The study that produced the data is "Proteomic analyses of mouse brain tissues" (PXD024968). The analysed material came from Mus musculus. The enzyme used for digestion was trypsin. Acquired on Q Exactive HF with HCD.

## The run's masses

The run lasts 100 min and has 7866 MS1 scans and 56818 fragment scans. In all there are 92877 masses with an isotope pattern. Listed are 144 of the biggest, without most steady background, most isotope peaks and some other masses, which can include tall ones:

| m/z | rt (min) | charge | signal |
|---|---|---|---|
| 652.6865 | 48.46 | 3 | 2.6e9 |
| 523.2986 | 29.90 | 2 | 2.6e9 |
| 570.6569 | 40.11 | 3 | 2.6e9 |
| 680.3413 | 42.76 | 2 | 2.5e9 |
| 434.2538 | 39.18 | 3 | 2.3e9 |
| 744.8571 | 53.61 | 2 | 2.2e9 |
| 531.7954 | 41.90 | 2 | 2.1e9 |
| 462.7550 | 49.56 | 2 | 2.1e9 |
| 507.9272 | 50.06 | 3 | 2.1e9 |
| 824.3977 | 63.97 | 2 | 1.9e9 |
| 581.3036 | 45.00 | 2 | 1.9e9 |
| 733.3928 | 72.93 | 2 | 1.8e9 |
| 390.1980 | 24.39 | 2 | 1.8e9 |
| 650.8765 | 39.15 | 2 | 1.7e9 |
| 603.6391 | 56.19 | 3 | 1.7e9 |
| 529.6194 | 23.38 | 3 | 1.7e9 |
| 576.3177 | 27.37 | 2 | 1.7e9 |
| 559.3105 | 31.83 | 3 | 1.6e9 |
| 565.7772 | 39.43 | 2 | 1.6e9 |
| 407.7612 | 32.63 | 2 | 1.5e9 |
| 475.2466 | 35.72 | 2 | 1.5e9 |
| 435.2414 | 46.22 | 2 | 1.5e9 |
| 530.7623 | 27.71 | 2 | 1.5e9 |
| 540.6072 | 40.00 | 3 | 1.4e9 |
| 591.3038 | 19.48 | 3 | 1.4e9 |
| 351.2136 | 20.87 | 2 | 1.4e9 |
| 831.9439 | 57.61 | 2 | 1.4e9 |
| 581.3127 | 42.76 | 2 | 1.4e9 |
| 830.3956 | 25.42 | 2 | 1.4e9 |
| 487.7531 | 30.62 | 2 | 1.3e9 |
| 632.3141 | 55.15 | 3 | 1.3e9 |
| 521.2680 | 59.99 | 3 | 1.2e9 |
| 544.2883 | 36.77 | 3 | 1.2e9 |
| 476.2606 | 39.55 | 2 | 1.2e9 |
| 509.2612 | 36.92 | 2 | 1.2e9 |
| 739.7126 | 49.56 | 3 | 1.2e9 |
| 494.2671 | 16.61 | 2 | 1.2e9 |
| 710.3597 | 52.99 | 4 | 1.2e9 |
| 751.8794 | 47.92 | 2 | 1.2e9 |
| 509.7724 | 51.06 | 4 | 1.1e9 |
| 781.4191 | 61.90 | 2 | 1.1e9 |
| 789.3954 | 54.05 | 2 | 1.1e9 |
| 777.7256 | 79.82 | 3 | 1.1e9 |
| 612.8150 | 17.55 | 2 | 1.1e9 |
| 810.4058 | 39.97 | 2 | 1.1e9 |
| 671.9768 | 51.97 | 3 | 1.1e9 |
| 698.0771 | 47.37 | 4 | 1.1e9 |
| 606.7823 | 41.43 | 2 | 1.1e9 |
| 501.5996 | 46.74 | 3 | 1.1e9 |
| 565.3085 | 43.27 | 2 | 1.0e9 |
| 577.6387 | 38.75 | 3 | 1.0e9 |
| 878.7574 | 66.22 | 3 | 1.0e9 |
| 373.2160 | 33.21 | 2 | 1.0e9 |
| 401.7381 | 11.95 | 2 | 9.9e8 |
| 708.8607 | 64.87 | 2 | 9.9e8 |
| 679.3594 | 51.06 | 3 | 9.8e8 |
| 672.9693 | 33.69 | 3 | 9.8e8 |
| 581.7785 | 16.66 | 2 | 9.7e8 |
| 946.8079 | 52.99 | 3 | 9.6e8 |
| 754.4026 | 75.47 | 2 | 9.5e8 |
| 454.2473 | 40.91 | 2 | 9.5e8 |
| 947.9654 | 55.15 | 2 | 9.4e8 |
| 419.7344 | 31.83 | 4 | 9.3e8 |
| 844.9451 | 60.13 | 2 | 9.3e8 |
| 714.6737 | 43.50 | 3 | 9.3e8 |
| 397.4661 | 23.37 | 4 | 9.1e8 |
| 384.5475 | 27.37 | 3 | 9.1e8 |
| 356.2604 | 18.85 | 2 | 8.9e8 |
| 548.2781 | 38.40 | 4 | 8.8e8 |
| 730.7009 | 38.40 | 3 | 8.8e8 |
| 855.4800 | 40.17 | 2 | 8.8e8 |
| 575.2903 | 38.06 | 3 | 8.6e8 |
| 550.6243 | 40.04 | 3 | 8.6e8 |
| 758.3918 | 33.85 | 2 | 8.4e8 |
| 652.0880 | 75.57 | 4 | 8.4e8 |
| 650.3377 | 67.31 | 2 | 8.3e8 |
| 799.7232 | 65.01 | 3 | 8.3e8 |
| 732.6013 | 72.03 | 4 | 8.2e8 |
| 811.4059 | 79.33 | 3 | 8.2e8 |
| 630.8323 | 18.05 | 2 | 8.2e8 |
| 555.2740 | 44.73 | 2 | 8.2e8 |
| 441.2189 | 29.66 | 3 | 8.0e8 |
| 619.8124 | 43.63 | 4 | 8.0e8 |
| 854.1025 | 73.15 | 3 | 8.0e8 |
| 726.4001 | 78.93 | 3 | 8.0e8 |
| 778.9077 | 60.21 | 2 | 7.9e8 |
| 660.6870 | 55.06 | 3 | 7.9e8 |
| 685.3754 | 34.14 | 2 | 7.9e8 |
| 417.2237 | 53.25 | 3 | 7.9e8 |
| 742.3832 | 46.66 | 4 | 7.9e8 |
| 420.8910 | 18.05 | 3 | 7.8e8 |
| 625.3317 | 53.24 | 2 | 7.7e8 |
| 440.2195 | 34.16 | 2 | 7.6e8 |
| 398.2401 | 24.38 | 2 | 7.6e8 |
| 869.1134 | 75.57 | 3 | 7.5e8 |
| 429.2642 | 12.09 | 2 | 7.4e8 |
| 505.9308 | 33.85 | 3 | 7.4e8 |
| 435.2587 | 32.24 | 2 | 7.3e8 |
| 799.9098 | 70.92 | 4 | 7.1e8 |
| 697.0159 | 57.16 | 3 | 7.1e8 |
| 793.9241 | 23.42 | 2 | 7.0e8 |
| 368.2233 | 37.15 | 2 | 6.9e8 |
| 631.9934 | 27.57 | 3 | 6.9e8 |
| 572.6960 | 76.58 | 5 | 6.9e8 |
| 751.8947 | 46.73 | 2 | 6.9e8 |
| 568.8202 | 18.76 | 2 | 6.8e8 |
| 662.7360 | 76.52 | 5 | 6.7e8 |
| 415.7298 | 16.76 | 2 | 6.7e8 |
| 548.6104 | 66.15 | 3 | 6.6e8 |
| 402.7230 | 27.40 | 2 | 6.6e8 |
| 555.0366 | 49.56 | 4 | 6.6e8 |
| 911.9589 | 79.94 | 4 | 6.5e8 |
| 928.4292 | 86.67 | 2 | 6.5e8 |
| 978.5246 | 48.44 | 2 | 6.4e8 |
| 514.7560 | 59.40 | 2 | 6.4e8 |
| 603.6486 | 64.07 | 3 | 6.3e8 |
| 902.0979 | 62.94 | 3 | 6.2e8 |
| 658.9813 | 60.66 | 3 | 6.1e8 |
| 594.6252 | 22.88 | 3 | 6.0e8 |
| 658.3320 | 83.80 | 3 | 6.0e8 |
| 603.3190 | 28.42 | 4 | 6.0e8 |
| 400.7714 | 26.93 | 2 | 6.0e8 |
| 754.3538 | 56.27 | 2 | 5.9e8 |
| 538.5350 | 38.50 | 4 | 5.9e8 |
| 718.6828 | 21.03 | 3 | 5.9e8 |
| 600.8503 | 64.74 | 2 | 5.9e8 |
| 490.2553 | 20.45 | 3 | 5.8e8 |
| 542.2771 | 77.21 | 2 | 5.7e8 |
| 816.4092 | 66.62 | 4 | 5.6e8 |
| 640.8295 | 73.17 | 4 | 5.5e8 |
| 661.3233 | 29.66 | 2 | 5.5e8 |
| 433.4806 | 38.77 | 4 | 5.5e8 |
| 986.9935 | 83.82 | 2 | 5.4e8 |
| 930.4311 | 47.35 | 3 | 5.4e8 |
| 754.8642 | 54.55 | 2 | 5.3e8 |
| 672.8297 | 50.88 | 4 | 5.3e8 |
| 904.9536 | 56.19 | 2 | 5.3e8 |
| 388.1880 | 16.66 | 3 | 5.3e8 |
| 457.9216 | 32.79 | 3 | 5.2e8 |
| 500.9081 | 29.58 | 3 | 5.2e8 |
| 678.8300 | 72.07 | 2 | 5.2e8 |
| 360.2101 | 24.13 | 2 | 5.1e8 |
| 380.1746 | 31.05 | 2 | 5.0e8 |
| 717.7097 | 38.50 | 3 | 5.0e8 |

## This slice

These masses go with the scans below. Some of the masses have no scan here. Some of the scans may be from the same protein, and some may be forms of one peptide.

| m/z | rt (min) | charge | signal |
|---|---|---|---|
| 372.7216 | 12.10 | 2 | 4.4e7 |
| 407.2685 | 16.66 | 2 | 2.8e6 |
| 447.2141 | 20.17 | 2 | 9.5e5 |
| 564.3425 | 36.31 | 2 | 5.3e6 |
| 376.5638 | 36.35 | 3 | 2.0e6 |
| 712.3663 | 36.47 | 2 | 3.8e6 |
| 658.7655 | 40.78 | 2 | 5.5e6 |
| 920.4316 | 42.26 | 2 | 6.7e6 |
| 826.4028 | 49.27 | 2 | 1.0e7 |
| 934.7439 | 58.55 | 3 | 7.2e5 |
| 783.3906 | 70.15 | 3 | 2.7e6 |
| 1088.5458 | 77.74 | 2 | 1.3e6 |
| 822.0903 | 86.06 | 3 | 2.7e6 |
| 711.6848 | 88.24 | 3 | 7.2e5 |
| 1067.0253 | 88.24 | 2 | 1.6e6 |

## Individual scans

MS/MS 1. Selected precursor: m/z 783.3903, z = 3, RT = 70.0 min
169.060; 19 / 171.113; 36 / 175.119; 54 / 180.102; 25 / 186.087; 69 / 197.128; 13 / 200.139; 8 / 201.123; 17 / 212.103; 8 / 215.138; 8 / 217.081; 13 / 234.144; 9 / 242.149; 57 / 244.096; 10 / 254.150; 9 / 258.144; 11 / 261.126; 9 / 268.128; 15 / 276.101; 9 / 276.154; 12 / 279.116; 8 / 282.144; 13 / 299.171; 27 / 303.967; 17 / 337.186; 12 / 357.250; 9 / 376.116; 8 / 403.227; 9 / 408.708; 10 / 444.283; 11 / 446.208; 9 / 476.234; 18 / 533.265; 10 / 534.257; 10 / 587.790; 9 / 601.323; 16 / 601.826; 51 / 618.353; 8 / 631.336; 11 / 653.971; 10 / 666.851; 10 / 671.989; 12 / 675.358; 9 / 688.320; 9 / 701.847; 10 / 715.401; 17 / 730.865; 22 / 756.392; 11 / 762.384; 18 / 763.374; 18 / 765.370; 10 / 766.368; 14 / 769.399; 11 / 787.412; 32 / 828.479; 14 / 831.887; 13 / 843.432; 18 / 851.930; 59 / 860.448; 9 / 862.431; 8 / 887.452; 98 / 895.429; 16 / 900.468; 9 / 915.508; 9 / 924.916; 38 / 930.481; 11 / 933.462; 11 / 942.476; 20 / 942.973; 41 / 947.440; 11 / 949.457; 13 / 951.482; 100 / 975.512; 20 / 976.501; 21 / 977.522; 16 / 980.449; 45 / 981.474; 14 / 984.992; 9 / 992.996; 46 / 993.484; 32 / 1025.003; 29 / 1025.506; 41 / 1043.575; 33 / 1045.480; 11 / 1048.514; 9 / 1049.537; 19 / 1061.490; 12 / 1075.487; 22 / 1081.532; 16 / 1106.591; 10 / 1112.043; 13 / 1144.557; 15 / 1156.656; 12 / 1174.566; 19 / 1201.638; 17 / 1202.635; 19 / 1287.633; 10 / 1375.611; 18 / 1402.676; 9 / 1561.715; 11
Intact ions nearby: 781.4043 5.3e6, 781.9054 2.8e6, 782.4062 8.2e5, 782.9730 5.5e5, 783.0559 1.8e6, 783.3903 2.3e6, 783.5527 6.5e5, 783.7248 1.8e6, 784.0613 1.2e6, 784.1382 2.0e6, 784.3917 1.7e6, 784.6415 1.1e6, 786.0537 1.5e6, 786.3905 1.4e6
Candidates:
#1 ANLM[+15.9949]QAEIEELRASLEQTER via the M+1 peak - 90%
Peaks accounted for:
b2-NH3 169.060
y1 175.119
b2 186.087
b3-NH3 282.144
b3 299.171
b4 446.208
y4 533.265
y10²⁺ 601.826
y12²⁺ 730.865
y13²⁺ 787.412
b15²⁺ 843.432
y14²⁺ 851.930
y7 862.431
y15²⁺ 887.452
y8 933.462
y16-H2O²⁺ 942.476
y16-NH3²⁺ 942.973
y16²⁺ 951.482
y17-CH4SO²⁺ 992.996
y17²⁺ 1025.003
y17²⁺ iso1 1025.506
y18-CH4SO²⁺ 1049.537
y18²⁺ 1081.532
y10 1202.635

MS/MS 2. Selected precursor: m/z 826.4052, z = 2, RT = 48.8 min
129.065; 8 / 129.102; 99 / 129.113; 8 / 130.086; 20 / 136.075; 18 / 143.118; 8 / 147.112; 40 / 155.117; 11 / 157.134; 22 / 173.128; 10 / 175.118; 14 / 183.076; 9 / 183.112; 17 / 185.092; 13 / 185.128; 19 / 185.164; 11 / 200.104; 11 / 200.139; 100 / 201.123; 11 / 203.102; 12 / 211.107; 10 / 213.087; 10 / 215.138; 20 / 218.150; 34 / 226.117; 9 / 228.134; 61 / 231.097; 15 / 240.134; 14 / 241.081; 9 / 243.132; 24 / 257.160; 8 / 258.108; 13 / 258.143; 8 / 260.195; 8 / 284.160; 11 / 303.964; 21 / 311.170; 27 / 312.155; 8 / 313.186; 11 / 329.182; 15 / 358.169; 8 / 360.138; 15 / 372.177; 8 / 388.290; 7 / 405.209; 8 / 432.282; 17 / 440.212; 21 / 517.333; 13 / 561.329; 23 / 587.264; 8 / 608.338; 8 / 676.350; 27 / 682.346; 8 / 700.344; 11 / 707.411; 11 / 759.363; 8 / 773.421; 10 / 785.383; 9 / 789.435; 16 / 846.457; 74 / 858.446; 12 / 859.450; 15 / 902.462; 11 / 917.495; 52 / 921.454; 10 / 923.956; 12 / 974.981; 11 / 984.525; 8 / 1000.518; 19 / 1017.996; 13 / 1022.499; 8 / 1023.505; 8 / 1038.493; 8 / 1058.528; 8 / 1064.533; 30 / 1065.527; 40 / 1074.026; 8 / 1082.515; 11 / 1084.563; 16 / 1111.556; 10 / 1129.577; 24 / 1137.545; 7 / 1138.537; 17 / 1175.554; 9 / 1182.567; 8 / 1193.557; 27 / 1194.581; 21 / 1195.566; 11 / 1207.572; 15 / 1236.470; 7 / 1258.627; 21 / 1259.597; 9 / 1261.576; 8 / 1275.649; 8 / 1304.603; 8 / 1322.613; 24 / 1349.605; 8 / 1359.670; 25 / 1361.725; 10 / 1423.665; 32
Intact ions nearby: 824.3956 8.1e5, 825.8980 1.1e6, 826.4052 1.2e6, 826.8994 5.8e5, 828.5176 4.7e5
Candidates: unidentified
Some peaks fit a peptide that may have been co-isolated: NLTEEM[+15.9949]AGLDETIAK/2 at m/z 825.90, with y1 147.112, y2 218.150, b2 228.134, b3 329.182, y4 432.282, b5 587.264, y6 676.350, y7 789.435, y8 846.457, y9 917.495, y10 1064.533, y12 1322.613, y13 1423.665

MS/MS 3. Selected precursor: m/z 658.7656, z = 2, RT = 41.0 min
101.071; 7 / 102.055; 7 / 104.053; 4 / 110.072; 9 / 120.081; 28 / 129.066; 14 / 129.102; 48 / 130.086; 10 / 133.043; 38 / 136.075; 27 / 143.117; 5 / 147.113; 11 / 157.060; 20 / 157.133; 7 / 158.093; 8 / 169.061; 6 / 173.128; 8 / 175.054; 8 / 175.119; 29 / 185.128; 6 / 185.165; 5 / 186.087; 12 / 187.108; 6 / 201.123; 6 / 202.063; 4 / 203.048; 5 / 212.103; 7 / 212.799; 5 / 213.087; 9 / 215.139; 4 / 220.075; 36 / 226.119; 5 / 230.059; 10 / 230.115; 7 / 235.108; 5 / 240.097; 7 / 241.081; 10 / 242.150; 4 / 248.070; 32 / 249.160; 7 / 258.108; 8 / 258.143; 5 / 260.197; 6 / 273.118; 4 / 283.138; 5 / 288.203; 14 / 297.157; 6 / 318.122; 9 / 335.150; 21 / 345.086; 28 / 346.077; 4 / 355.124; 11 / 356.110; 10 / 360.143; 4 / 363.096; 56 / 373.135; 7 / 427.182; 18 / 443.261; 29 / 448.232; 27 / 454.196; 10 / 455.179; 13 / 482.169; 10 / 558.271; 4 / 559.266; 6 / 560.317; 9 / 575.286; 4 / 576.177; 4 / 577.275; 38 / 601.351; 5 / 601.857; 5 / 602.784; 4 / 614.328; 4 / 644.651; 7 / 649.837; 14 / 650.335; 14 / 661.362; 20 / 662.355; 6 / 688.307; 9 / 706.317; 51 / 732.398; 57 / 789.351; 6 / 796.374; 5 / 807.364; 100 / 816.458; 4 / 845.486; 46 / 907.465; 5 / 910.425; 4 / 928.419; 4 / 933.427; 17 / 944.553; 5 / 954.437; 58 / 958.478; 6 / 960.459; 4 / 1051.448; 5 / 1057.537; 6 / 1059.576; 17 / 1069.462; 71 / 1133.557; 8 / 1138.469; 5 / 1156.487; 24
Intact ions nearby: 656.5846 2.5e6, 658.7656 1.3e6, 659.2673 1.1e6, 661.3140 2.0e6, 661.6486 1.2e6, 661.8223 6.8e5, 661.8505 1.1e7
Candidates:
#1 C[+57.0215]SDFTEEIC[+57.0215]R - 99%
Peaks accounted for:
immonium E 102.055
immonium F 120.081
a1 133.043
y1-NH3 158.093
y1 175.119
a2 220.075
b2-H2O 230.059
b2 248.070
y2-NH3 318.122
y2 335.150
b3-H2O 345.086
int(TEE) 360.143
b3 363.096
y3 448.232
y4-H2O 559.266
y4 577.275
y5-H2O 688.307
y5 706.317
y6-H2O 789.351
y6 807.364
y7 954.437
y8-H2O 1051.448
y8 1069.462
y9-H2O 1138.469
y9 1156.487

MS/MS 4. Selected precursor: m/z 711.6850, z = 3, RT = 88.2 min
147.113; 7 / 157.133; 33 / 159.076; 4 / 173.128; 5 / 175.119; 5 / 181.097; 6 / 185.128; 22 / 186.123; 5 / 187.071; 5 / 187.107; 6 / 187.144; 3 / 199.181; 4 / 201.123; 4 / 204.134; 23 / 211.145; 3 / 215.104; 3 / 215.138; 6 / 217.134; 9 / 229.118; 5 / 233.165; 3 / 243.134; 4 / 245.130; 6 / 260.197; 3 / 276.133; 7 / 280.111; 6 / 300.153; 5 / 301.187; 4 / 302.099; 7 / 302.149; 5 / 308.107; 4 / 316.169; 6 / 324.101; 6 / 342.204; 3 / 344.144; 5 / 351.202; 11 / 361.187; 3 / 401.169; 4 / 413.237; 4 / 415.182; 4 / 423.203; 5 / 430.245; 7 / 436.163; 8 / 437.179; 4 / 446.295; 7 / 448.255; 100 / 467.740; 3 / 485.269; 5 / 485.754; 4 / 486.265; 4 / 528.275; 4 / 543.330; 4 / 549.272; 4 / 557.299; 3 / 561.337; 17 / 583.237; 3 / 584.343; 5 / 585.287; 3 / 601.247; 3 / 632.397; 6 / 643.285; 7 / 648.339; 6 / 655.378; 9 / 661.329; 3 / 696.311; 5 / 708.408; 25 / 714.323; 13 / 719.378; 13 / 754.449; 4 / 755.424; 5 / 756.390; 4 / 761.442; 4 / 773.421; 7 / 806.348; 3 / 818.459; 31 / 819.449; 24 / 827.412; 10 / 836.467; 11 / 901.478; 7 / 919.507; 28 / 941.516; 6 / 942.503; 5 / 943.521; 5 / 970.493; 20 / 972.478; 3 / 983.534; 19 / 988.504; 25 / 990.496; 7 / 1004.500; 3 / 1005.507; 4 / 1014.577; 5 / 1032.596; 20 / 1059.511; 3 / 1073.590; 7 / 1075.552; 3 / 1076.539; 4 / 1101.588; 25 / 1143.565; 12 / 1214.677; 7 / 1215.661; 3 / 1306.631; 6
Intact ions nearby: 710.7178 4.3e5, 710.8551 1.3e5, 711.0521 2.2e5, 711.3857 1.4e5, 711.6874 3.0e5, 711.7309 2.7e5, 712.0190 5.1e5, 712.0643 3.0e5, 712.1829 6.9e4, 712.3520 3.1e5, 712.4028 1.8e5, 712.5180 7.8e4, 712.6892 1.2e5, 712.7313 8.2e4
Candidates:
#1 ALADDVELYC[+57.0215]FQFLPFGK - 99%
Peaks accounted for:
y1 147.113
a2 157.133
int(AD-CO) 159.076
b2 185.128
y2-H2O 186.123
int(AD) 187.071
y2-NH3 187.107
int(VE-CO) 201.123
y2 204.134
int(LP) 211.145
int(DV) 215.104
int(EL-CO) 215.138
int(PF-CO) 217.134
int(VE) 229.118
int(EL) 243.134
int(PF) 245.130
int(FQ) 276.133
int(C[+57.0215]F-CO) 280.111
int(LAD) 300.153
int(ADD) 302.099
int(PFG) 302.149
int(C[+57.0215]F) 308.107
int(YC[+57.0215]) 324.101
int(VEL) 342.204
int(DVE) 344.144
y3 351.202
int(ADDV) 401.169
int(LADD) 415.182
int(FQF) 423.203
y4-H2O 430.245
int(C[+57.0215]FQ) 436.163
y4 448.255
y5 561.337
int(C[+57.0215]FQF) 583.237
b6 585.287
y6 708.408
b7 714.323
b8 827.412
y7 836.467
y8 983.534
y9 1143.565
y10 1306.631
Probable co-eluting peptide: STTLRVDQSILTGESVSVIK/3 at m/z 711.73, with y2 260.197, y4 446.295, y6 632.397, y7 761.442, y8 818.459, b8 901.478, y9 919.507, b9 988.504, y10 1032.596, b10 1101.588, b11 1214.677

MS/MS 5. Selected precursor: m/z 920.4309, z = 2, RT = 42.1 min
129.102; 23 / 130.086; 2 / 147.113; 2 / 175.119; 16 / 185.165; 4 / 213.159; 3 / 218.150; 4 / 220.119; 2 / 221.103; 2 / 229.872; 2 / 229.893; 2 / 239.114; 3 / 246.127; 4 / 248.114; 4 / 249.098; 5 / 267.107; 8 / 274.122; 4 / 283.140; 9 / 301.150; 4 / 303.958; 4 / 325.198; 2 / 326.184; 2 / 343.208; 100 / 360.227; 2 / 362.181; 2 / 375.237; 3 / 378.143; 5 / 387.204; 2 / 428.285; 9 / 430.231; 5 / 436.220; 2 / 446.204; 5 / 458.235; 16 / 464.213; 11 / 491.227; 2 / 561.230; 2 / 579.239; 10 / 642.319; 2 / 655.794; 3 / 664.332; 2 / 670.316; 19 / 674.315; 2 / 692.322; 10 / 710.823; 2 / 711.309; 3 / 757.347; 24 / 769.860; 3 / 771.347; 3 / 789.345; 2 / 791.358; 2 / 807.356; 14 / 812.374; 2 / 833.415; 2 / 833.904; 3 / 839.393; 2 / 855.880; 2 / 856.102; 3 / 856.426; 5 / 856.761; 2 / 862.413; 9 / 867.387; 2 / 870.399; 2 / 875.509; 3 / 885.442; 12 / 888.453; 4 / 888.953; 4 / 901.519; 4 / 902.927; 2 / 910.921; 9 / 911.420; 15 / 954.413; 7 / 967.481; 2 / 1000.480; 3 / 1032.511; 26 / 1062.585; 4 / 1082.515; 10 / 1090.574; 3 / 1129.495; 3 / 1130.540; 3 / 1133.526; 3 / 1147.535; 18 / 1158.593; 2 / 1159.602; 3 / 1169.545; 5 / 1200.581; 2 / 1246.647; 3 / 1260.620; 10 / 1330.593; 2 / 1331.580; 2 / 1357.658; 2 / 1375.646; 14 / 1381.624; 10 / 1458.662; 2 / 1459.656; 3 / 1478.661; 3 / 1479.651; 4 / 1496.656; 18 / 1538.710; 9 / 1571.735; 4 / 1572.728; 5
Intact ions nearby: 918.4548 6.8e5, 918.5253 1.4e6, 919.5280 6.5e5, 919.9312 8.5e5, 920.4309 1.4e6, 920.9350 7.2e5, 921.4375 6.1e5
Candidates: no reliable match

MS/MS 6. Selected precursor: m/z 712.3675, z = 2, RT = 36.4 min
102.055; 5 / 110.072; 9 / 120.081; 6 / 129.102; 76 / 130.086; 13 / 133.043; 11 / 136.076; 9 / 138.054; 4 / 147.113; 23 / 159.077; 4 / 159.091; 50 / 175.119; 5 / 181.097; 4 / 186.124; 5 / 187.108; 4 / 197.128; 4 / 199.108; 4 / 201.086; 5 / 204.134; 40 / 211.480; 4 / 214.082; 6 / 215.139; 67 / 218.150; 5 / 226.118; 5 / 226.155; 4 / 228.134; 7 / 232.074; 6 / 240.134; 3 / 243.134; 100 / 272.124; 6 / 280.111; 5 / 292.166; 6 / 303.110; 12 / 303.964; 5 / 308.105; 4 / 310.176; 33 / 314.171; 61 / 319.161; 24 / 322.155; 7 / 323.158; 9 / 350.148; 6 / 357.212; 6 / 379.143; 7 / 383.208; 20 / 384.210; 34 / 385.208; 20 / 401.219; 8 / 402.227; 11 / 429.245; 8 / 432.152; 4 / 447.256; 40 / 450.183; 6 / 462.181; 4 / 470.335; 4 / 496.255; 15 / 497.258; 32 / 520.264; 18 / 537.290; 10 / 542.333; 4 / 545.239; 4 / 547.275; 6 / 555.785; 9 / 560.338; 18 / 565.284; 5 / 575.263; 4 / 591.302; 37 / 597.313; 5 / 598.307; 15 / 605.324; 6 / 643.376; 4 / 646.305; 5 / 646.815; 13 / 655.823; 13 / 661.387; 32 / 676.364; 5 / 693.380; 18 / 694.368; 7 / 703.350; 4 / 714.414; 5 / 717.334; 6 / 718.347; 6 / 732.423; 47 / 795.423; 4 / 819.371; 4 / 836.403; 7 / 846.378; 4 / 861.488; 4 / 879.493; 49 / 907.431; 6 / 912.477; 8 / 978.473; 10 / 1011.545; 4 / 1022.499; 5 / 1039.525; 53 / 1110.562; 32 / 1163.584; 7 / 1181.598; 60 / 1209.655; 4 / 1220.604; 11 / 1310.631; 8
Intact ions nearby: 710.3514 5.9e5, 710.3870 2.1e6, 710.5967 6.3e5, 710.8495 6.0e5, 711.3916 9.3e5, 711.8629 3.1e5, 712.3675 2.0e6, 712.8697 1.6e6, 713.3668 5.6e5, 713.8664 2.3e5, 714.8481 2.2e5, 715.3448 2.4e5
Candidates:
#1 IEAAC[+57.0215]FATIKDGK - 99%
Peaks accounted for:
immonium E 102.055
immonium F 120.081
y1-H2O 129.102
y1-NH3 130.086
immonium C(cam) 133.043
y1 147.113
y2-H2O 186.124
y2-NH3 187.108
int(EA) 201.086
y2 204.134
a2 215.139
int(AC[+57.0215]) 232.074
b2 243.134
int(EAA) 272.124
int(C[+57.0215]F-CO) 280.111
int(AAC[+57.0215]) 303.110
int(C[+57.0215]F) 308.105
b3 314.171
y3 319.161
a4 357.212
int(AC[+57.0215]F) 379.143
b4 385.208
y4-H2O 429.245
int(EAAC[+57.0215]) 432.152
y4 447.256
int(AAC[+57.0215]F) 450.183
y9²⁺ 520.264
y5-H2O 542.333
b5 545.239
y10-NH3²⁺ 547.275
y10²⁺ 555.785
y5 560.338
y11²⁺ 591.302
y6-H2O 643.376
y12-H2O²⁺ 646.815
y12²⁺ 655.823
y6 661.387
y7-H2O 714.414
y7 732.423
b8-H2O 846.378
y8-H2O 861.488
y8 879.493
y9-NH3 1022.499
y9 1039.525
y10 1110.562
y11-H2O 1163.584
y11 1181.598
b11 1220.604
y12 1310.631

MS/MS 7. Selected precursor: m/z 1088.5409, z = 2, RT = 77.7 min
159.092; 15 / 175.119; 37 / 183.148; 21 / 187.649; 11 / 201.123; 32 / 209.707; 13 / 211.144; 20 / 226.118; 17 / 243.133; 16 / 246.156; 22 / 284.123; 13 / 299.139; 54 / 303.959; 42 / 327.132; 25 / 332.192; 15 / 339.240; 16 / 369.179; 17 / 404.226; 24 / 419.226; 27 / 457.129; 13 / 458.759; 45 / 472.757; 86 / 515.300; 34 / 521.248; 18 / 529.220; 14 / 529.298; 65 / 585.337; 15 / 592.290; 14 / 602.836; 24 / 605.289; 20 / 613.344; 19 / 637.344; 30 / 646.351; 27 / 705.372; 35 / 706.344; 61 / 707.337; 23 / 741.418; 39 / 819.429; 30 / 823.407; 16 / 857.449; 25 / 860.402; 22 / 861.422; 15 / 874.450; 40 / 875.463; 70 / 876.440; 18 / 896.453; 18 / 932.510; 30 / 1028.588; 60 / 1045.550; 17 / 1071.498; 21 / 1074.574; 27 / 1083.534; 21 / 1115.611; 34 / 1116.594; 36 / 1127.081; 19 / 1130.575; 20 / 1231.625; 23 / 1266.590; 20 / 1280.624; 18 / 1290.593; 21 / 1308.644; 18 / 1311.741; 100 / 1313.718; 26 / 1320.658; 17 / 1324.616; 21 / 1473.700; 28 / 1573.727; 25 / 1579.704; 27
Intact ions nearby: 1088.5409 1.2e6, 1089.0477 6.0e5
Candidates: unidentified

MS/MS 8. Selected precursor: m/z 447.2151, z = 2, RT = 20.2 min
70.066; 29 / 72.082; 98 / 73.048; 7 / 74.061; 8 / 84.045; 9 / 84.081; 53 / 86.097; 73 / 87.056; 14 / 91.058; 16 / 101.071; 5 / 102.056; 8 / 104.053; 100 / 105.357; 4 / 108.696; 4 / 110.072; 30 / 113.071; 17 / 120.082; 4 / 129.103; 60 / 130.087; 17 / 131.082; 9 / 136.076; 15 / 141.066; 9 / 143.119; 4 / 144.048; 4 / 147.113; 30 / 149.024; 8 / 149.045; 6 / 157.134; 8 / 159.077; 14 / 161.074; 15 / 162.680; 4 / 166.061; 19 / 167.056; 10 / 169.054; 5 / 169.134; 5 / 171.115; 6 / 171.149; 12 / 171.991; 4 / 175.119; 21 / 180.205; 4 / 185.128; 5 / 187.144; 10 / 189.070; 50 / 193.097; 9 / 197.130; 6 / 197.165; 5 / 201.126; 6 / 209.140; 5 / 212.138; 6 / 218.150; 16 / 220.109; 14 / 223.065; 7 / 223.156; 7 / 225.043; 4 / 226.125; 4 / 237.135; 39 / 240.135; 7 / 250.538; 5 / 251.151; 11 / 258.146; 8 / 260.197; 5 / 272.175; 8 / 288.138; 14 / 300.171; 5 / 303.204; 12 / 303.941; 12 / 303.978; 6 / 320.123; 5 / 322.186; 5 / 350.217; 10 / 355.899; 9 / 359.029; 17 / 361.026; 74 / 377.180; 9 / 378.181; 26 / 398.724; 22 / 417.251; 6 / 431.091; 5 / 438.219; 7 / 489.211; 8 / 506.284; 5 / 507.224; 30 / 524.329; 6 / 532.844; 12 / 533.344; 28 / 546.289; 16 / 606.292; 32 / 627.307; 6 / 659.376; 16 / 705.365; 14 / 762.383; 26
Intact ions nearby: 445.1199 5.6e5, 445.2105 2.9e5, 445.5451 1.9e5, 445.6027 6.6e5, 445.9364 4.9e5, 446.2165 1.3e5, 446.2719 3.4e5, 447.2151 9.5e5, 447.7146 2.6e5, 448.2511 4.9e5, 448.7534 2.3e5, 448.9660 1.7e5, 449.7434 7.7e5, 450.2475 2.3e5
Candidates:
#1 MGVVEC[+57.0215]AK - 99%
Peaks accounted for:
immonium V 72.082
immonium E-H2O 84.045
immonium K-NH3 84.081
immonium E 102.056
immonium M 104.053
y1-H2O 129.103
y1-NH3 130.087
y1 147.113
a2 161.074
b2 189.070
y2-NH3 201.126
y2 218.150
b3 288.138
y3 378.181
y4-H2O 489.211
y4 507.224
y5 606.292
y6 705.365
y7 762.383

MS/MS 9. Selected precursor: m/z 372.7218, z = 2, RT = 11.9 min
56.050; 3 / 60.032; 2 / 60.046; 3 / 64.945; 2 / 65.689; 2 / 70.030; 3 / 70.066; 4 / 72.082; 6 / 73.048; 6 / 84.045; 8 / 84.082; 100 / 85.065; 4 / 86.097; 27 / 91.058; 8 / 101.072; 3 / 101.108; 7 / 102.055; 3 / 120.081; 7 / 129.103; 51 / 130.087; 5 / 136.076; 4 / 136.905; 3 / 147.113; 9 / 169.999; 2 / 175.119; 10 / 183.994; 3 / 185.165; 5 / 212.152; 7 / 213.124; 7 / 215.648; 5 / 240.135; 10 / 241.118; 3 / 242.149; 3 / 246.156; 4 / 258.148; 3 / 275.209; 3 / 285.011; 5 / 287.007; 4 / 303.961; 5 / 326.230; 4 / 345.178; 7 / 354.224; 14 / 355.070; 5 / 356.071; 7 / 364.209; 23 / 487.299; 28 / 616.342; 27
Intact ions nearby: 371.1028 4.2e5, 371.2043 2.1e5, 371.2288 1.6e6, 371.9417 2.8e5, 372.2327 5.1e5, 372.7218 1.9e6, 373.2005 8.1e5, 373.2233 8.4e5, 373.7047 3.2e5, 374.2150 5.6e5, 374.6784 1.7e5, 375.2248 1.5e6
Candidates:
#1 KELGAAR - 50%
#2 something unlisted - 50%
Peaks accounted for:
immonium E-H2O 84.045
immonium K-NH3 84.082
immonium L/I 86.097
a1 101.108
immonium E 102.055
y1 175.119
b2-H2O 240.135
b2-NH3 241.118
int(LGA) 242.149
y2 246.156
b2 258.148
precursor-NH3²⁺ 364.209
y5 487.299
y6 616.342

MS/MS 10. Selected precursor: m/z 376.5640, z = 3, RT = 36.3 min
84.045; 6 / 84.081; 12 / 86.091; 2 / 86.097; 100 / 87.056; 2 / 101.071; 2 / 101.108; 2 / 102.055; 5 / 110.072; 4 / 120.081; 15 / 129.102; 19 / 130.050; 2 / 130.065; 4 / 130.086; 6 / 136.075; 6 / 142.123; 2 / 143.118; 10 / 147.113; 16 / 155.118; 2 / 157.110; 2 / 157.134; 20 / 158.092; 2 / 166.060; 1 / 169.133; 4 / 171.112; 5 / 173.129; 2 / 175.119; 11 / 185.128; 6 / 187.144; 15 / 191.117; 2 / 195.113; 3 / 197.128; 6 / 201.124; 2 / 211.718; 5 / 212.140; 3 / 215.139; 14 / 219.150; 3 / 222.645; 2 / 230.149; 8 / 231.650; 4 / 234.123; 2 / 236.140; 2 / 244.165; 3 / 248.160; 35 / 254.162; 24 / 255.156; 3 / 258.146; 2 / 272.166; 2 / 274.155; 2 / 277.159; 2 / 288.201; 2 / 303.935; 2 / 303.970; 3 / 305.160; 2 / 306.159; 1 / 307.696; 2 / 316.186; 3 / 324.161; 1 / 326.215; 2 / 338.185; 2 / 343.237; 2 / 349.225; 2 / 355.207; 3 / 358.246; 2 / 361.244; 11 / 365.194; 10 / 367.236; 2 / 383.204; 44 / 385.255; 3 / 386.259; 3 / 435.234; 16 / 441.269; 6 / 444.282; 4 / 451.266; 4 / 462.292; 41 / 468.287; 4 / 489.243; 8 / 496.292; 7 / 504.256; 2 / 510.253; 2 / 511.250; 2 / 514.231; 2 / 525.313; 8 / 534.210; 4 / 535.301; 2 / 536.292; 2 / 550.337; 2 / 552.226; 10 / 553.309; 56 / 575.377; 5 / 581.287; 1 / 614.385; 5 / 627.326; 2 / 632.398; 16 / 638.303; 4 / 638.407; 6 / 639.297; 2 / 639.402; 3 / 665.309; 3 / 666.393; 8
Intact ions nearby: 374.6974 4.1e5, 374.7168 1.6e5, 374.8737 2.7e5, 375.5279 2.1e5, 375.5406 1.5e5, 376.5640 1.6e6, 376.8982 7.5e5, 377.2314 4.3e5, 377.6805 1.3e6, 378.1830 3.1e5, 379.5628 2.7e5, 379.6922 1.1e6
Candidates:
#1 RPELGITLTK - 99%
Peaks accounted for:
immonium E-H2O 84.045
immonium K-NH3 84.081
immonium L/I 86.097
immonium K 101.108
immonium E 102.055
y1-H2O 129.102
y1-NH3 130.086
int(LG-CO) 143.118
y1 147.113
int(LG) 171.112
int(IT-CO) 187.144
int(IT-H2O) 197.128
int(IT) 215.139
y4-H2O²⁺ 222.645
y2-H2O 230.149
y4²⁺ 231.650
y2 248.160
b2 254.162
b5²⁺ 277.159
y6-H2O²⁺ 307.696
int(TLT) 316.186
y3-H2O 343.237
a3 355.207
y3 361.244
b3-H2O 365.194
b3 383.204
y4-H2O 444.282
y4 462.292
b4 496.292
a5 525.313
b5-H2O 535.301
b5 553.309
y5 575.377
y6-H2O 614.385
y6 632.398
b6 666.393

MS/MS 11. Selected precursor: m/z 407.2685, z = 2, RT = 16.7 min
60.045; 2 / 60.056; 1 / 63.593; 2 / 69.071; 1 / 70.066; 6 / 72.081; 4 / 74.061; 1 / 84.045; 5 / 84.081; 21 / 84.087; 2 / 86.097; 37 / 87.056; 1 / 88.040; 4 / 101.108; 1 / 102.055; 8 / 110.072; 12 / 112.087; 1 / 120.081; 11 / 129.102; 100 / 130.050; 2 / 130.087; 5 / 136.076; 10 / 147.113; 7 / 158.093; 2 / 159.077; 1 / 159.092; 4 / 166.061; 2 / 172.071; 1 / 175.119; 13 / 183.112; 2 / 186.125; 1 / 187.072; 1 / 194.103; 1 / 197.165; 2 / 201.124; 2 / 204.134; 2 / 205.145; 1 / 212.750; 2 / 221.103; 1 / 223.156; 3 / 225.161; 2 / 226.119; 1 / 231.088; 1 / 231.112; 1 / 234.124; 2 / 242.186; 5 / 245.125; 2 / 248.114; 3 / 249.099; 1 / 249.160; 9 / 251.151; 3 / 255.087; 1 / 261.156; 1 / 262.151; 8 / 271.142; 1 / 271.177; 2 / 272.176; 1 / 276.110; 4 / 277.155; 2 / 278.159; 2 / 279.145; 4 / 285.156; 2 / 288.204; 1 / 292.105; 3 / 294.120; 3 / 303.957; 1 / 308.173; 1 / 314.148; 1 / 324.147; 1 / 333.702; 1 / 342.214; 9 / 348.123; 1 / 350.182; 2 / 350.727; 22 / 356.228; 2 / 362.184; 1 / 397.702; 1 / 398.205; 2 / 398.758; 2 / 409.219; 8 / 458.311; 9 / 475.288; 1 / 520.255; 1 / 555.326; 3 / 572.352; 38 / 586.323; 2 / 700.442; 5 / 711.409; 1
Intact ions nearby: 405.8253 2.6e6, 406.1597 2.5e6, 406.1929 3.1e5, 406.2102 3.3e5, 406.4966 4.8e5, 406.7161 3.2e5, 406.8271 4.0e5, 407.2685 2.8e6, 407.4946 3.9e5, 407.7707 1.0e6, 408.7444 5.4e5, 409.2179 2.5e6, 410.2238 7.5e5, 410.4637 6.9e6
Candidates:
#1 IKNGILR - 98%
Peaks accounted for:
immonium K-NH3 84.081
immonium L/I 86.097
immonium N 87.056
immonium K 101.108
immonium R-NH3 112.087
y1-NH3 158.093
y1 175.119
b2-NH3 225.161
b2 242.186
y2-NH3 271.177
int(NGI) 285.156
y2 288.204
y6-NH3²⁺ 342.214
y6²⁺ 350.727
b3 356.228
precursor-NH3²⁺ 398.758
y4 458.311
y5-NH3 555.326
y5 572.352
y6 700.442

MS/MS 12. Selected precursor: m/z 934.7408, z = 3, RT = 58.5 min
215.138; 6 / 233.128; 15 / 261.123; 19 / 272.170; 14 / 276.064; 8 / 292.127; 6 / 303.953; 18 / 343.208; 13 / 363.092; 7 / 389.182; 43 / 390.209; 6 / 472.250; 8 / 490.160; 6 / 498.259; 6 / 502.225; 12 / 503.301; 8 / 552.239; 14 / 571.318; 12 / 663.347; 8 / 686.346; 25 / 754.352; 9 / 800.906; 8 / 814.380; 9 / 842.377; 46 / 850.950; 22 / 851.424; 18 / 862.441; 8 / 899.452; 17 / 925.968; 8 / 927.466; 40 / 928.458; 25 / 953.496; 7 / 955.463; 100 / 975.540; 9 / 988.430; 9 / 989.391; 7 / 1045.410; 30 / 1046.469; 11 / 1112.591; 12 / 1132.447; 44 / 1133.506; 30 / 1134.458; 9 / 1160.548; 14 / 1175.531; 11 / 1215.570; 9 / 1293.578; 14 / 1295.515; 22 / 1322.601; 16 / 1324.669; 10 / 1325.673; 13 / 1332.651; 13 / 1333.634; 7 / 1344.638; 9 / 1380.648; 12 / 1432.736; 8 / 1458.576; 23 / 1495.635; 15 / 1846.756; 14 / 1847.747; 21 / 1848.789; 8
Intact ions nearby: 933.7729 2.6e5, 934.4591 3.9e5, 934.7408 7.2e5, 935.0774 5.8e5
Candidates:
#1 TREDGPWIPYQYYSGSC[+57.0215]ENTYSK via the M+1 peak - 65%
#2 TREDGPWIPYQ[+0.9840]YYSGSC[+57.0215]ENTYSK - 25%
Fragments explained for the leading candidate:
int(PYQ) 389.182
y4 498.259
b4 502.225
int(PYQY) 552.239
a7 814.380
b7 842.377
a8 927.466
b8 955.463
y9 1045.410
y10 1132.447
b10 1215.570
y11 1295.515
y12 1458.576
y15 1846.756
y15 iso1 1847.747

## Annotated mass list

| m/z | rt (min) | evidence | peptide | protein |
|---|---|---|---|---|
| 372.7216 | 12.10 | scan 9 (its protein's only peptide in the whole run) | KELGAAR (only a guess) | Ncbp3, if the peptide is right (rests on one peptide) |
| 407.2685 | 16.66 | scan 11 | IKNGILR | Cpt1b |
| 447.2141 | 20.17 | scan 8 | MGVVEC[+57.0215]AK | Pa2g4 |
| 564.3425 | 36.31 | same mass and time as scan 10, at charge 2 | RPELGITLTK | Gyg1 |
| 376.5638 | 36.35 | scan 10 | RPELGITLTK | Gyg1 |
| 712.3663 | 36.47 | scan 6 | IEAAC[+57.0215]FATIKDGK | Idh3a |
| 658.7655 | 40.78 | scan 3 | C[+57.0215]SDFTEEIC[+57.0215]R | Idh3a |
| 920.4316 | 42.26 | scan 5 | unknown | - |
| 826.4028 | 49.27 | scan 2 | unknown | - |
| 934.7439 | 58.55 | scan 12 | TREDGPWIPYQYYSGSC[+57.0215]ENTYSK via the M+1 peak (uncertain) | Lamc1 |
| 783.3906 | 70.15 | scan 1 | ANLM[+15.9949]QAEIEELRASLEQTER via the M+1 peak | Myh4 |
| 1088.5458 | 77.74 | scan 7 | unknown | - |
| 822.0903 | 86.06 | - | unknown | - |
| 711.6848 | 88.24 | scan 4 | ALADDVELYC[+57.0215]FQFLPFGK | Cpt1b |
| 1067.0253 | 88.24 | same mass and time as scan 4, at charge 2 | ALADDVELYC[+57.0215]FQFLPFGK | Cpt1b |

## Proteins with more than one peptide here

- Scans 3 and 6: 2 peptides of Isocitrate dehydrogenase [NAD] subunit alpha, mitochondrial (Idh3a, Q9D6R2). These scans cover residues 327-339 and 351-360 of its 366 residues.
- Scans 4 and 11: 2 peptides of Carnitine O-palmitoyltransferase 1, muscle isoform (Cpt1b, Q924X2). These scans cover residues 46-52 and 539-556 of its 772 residues.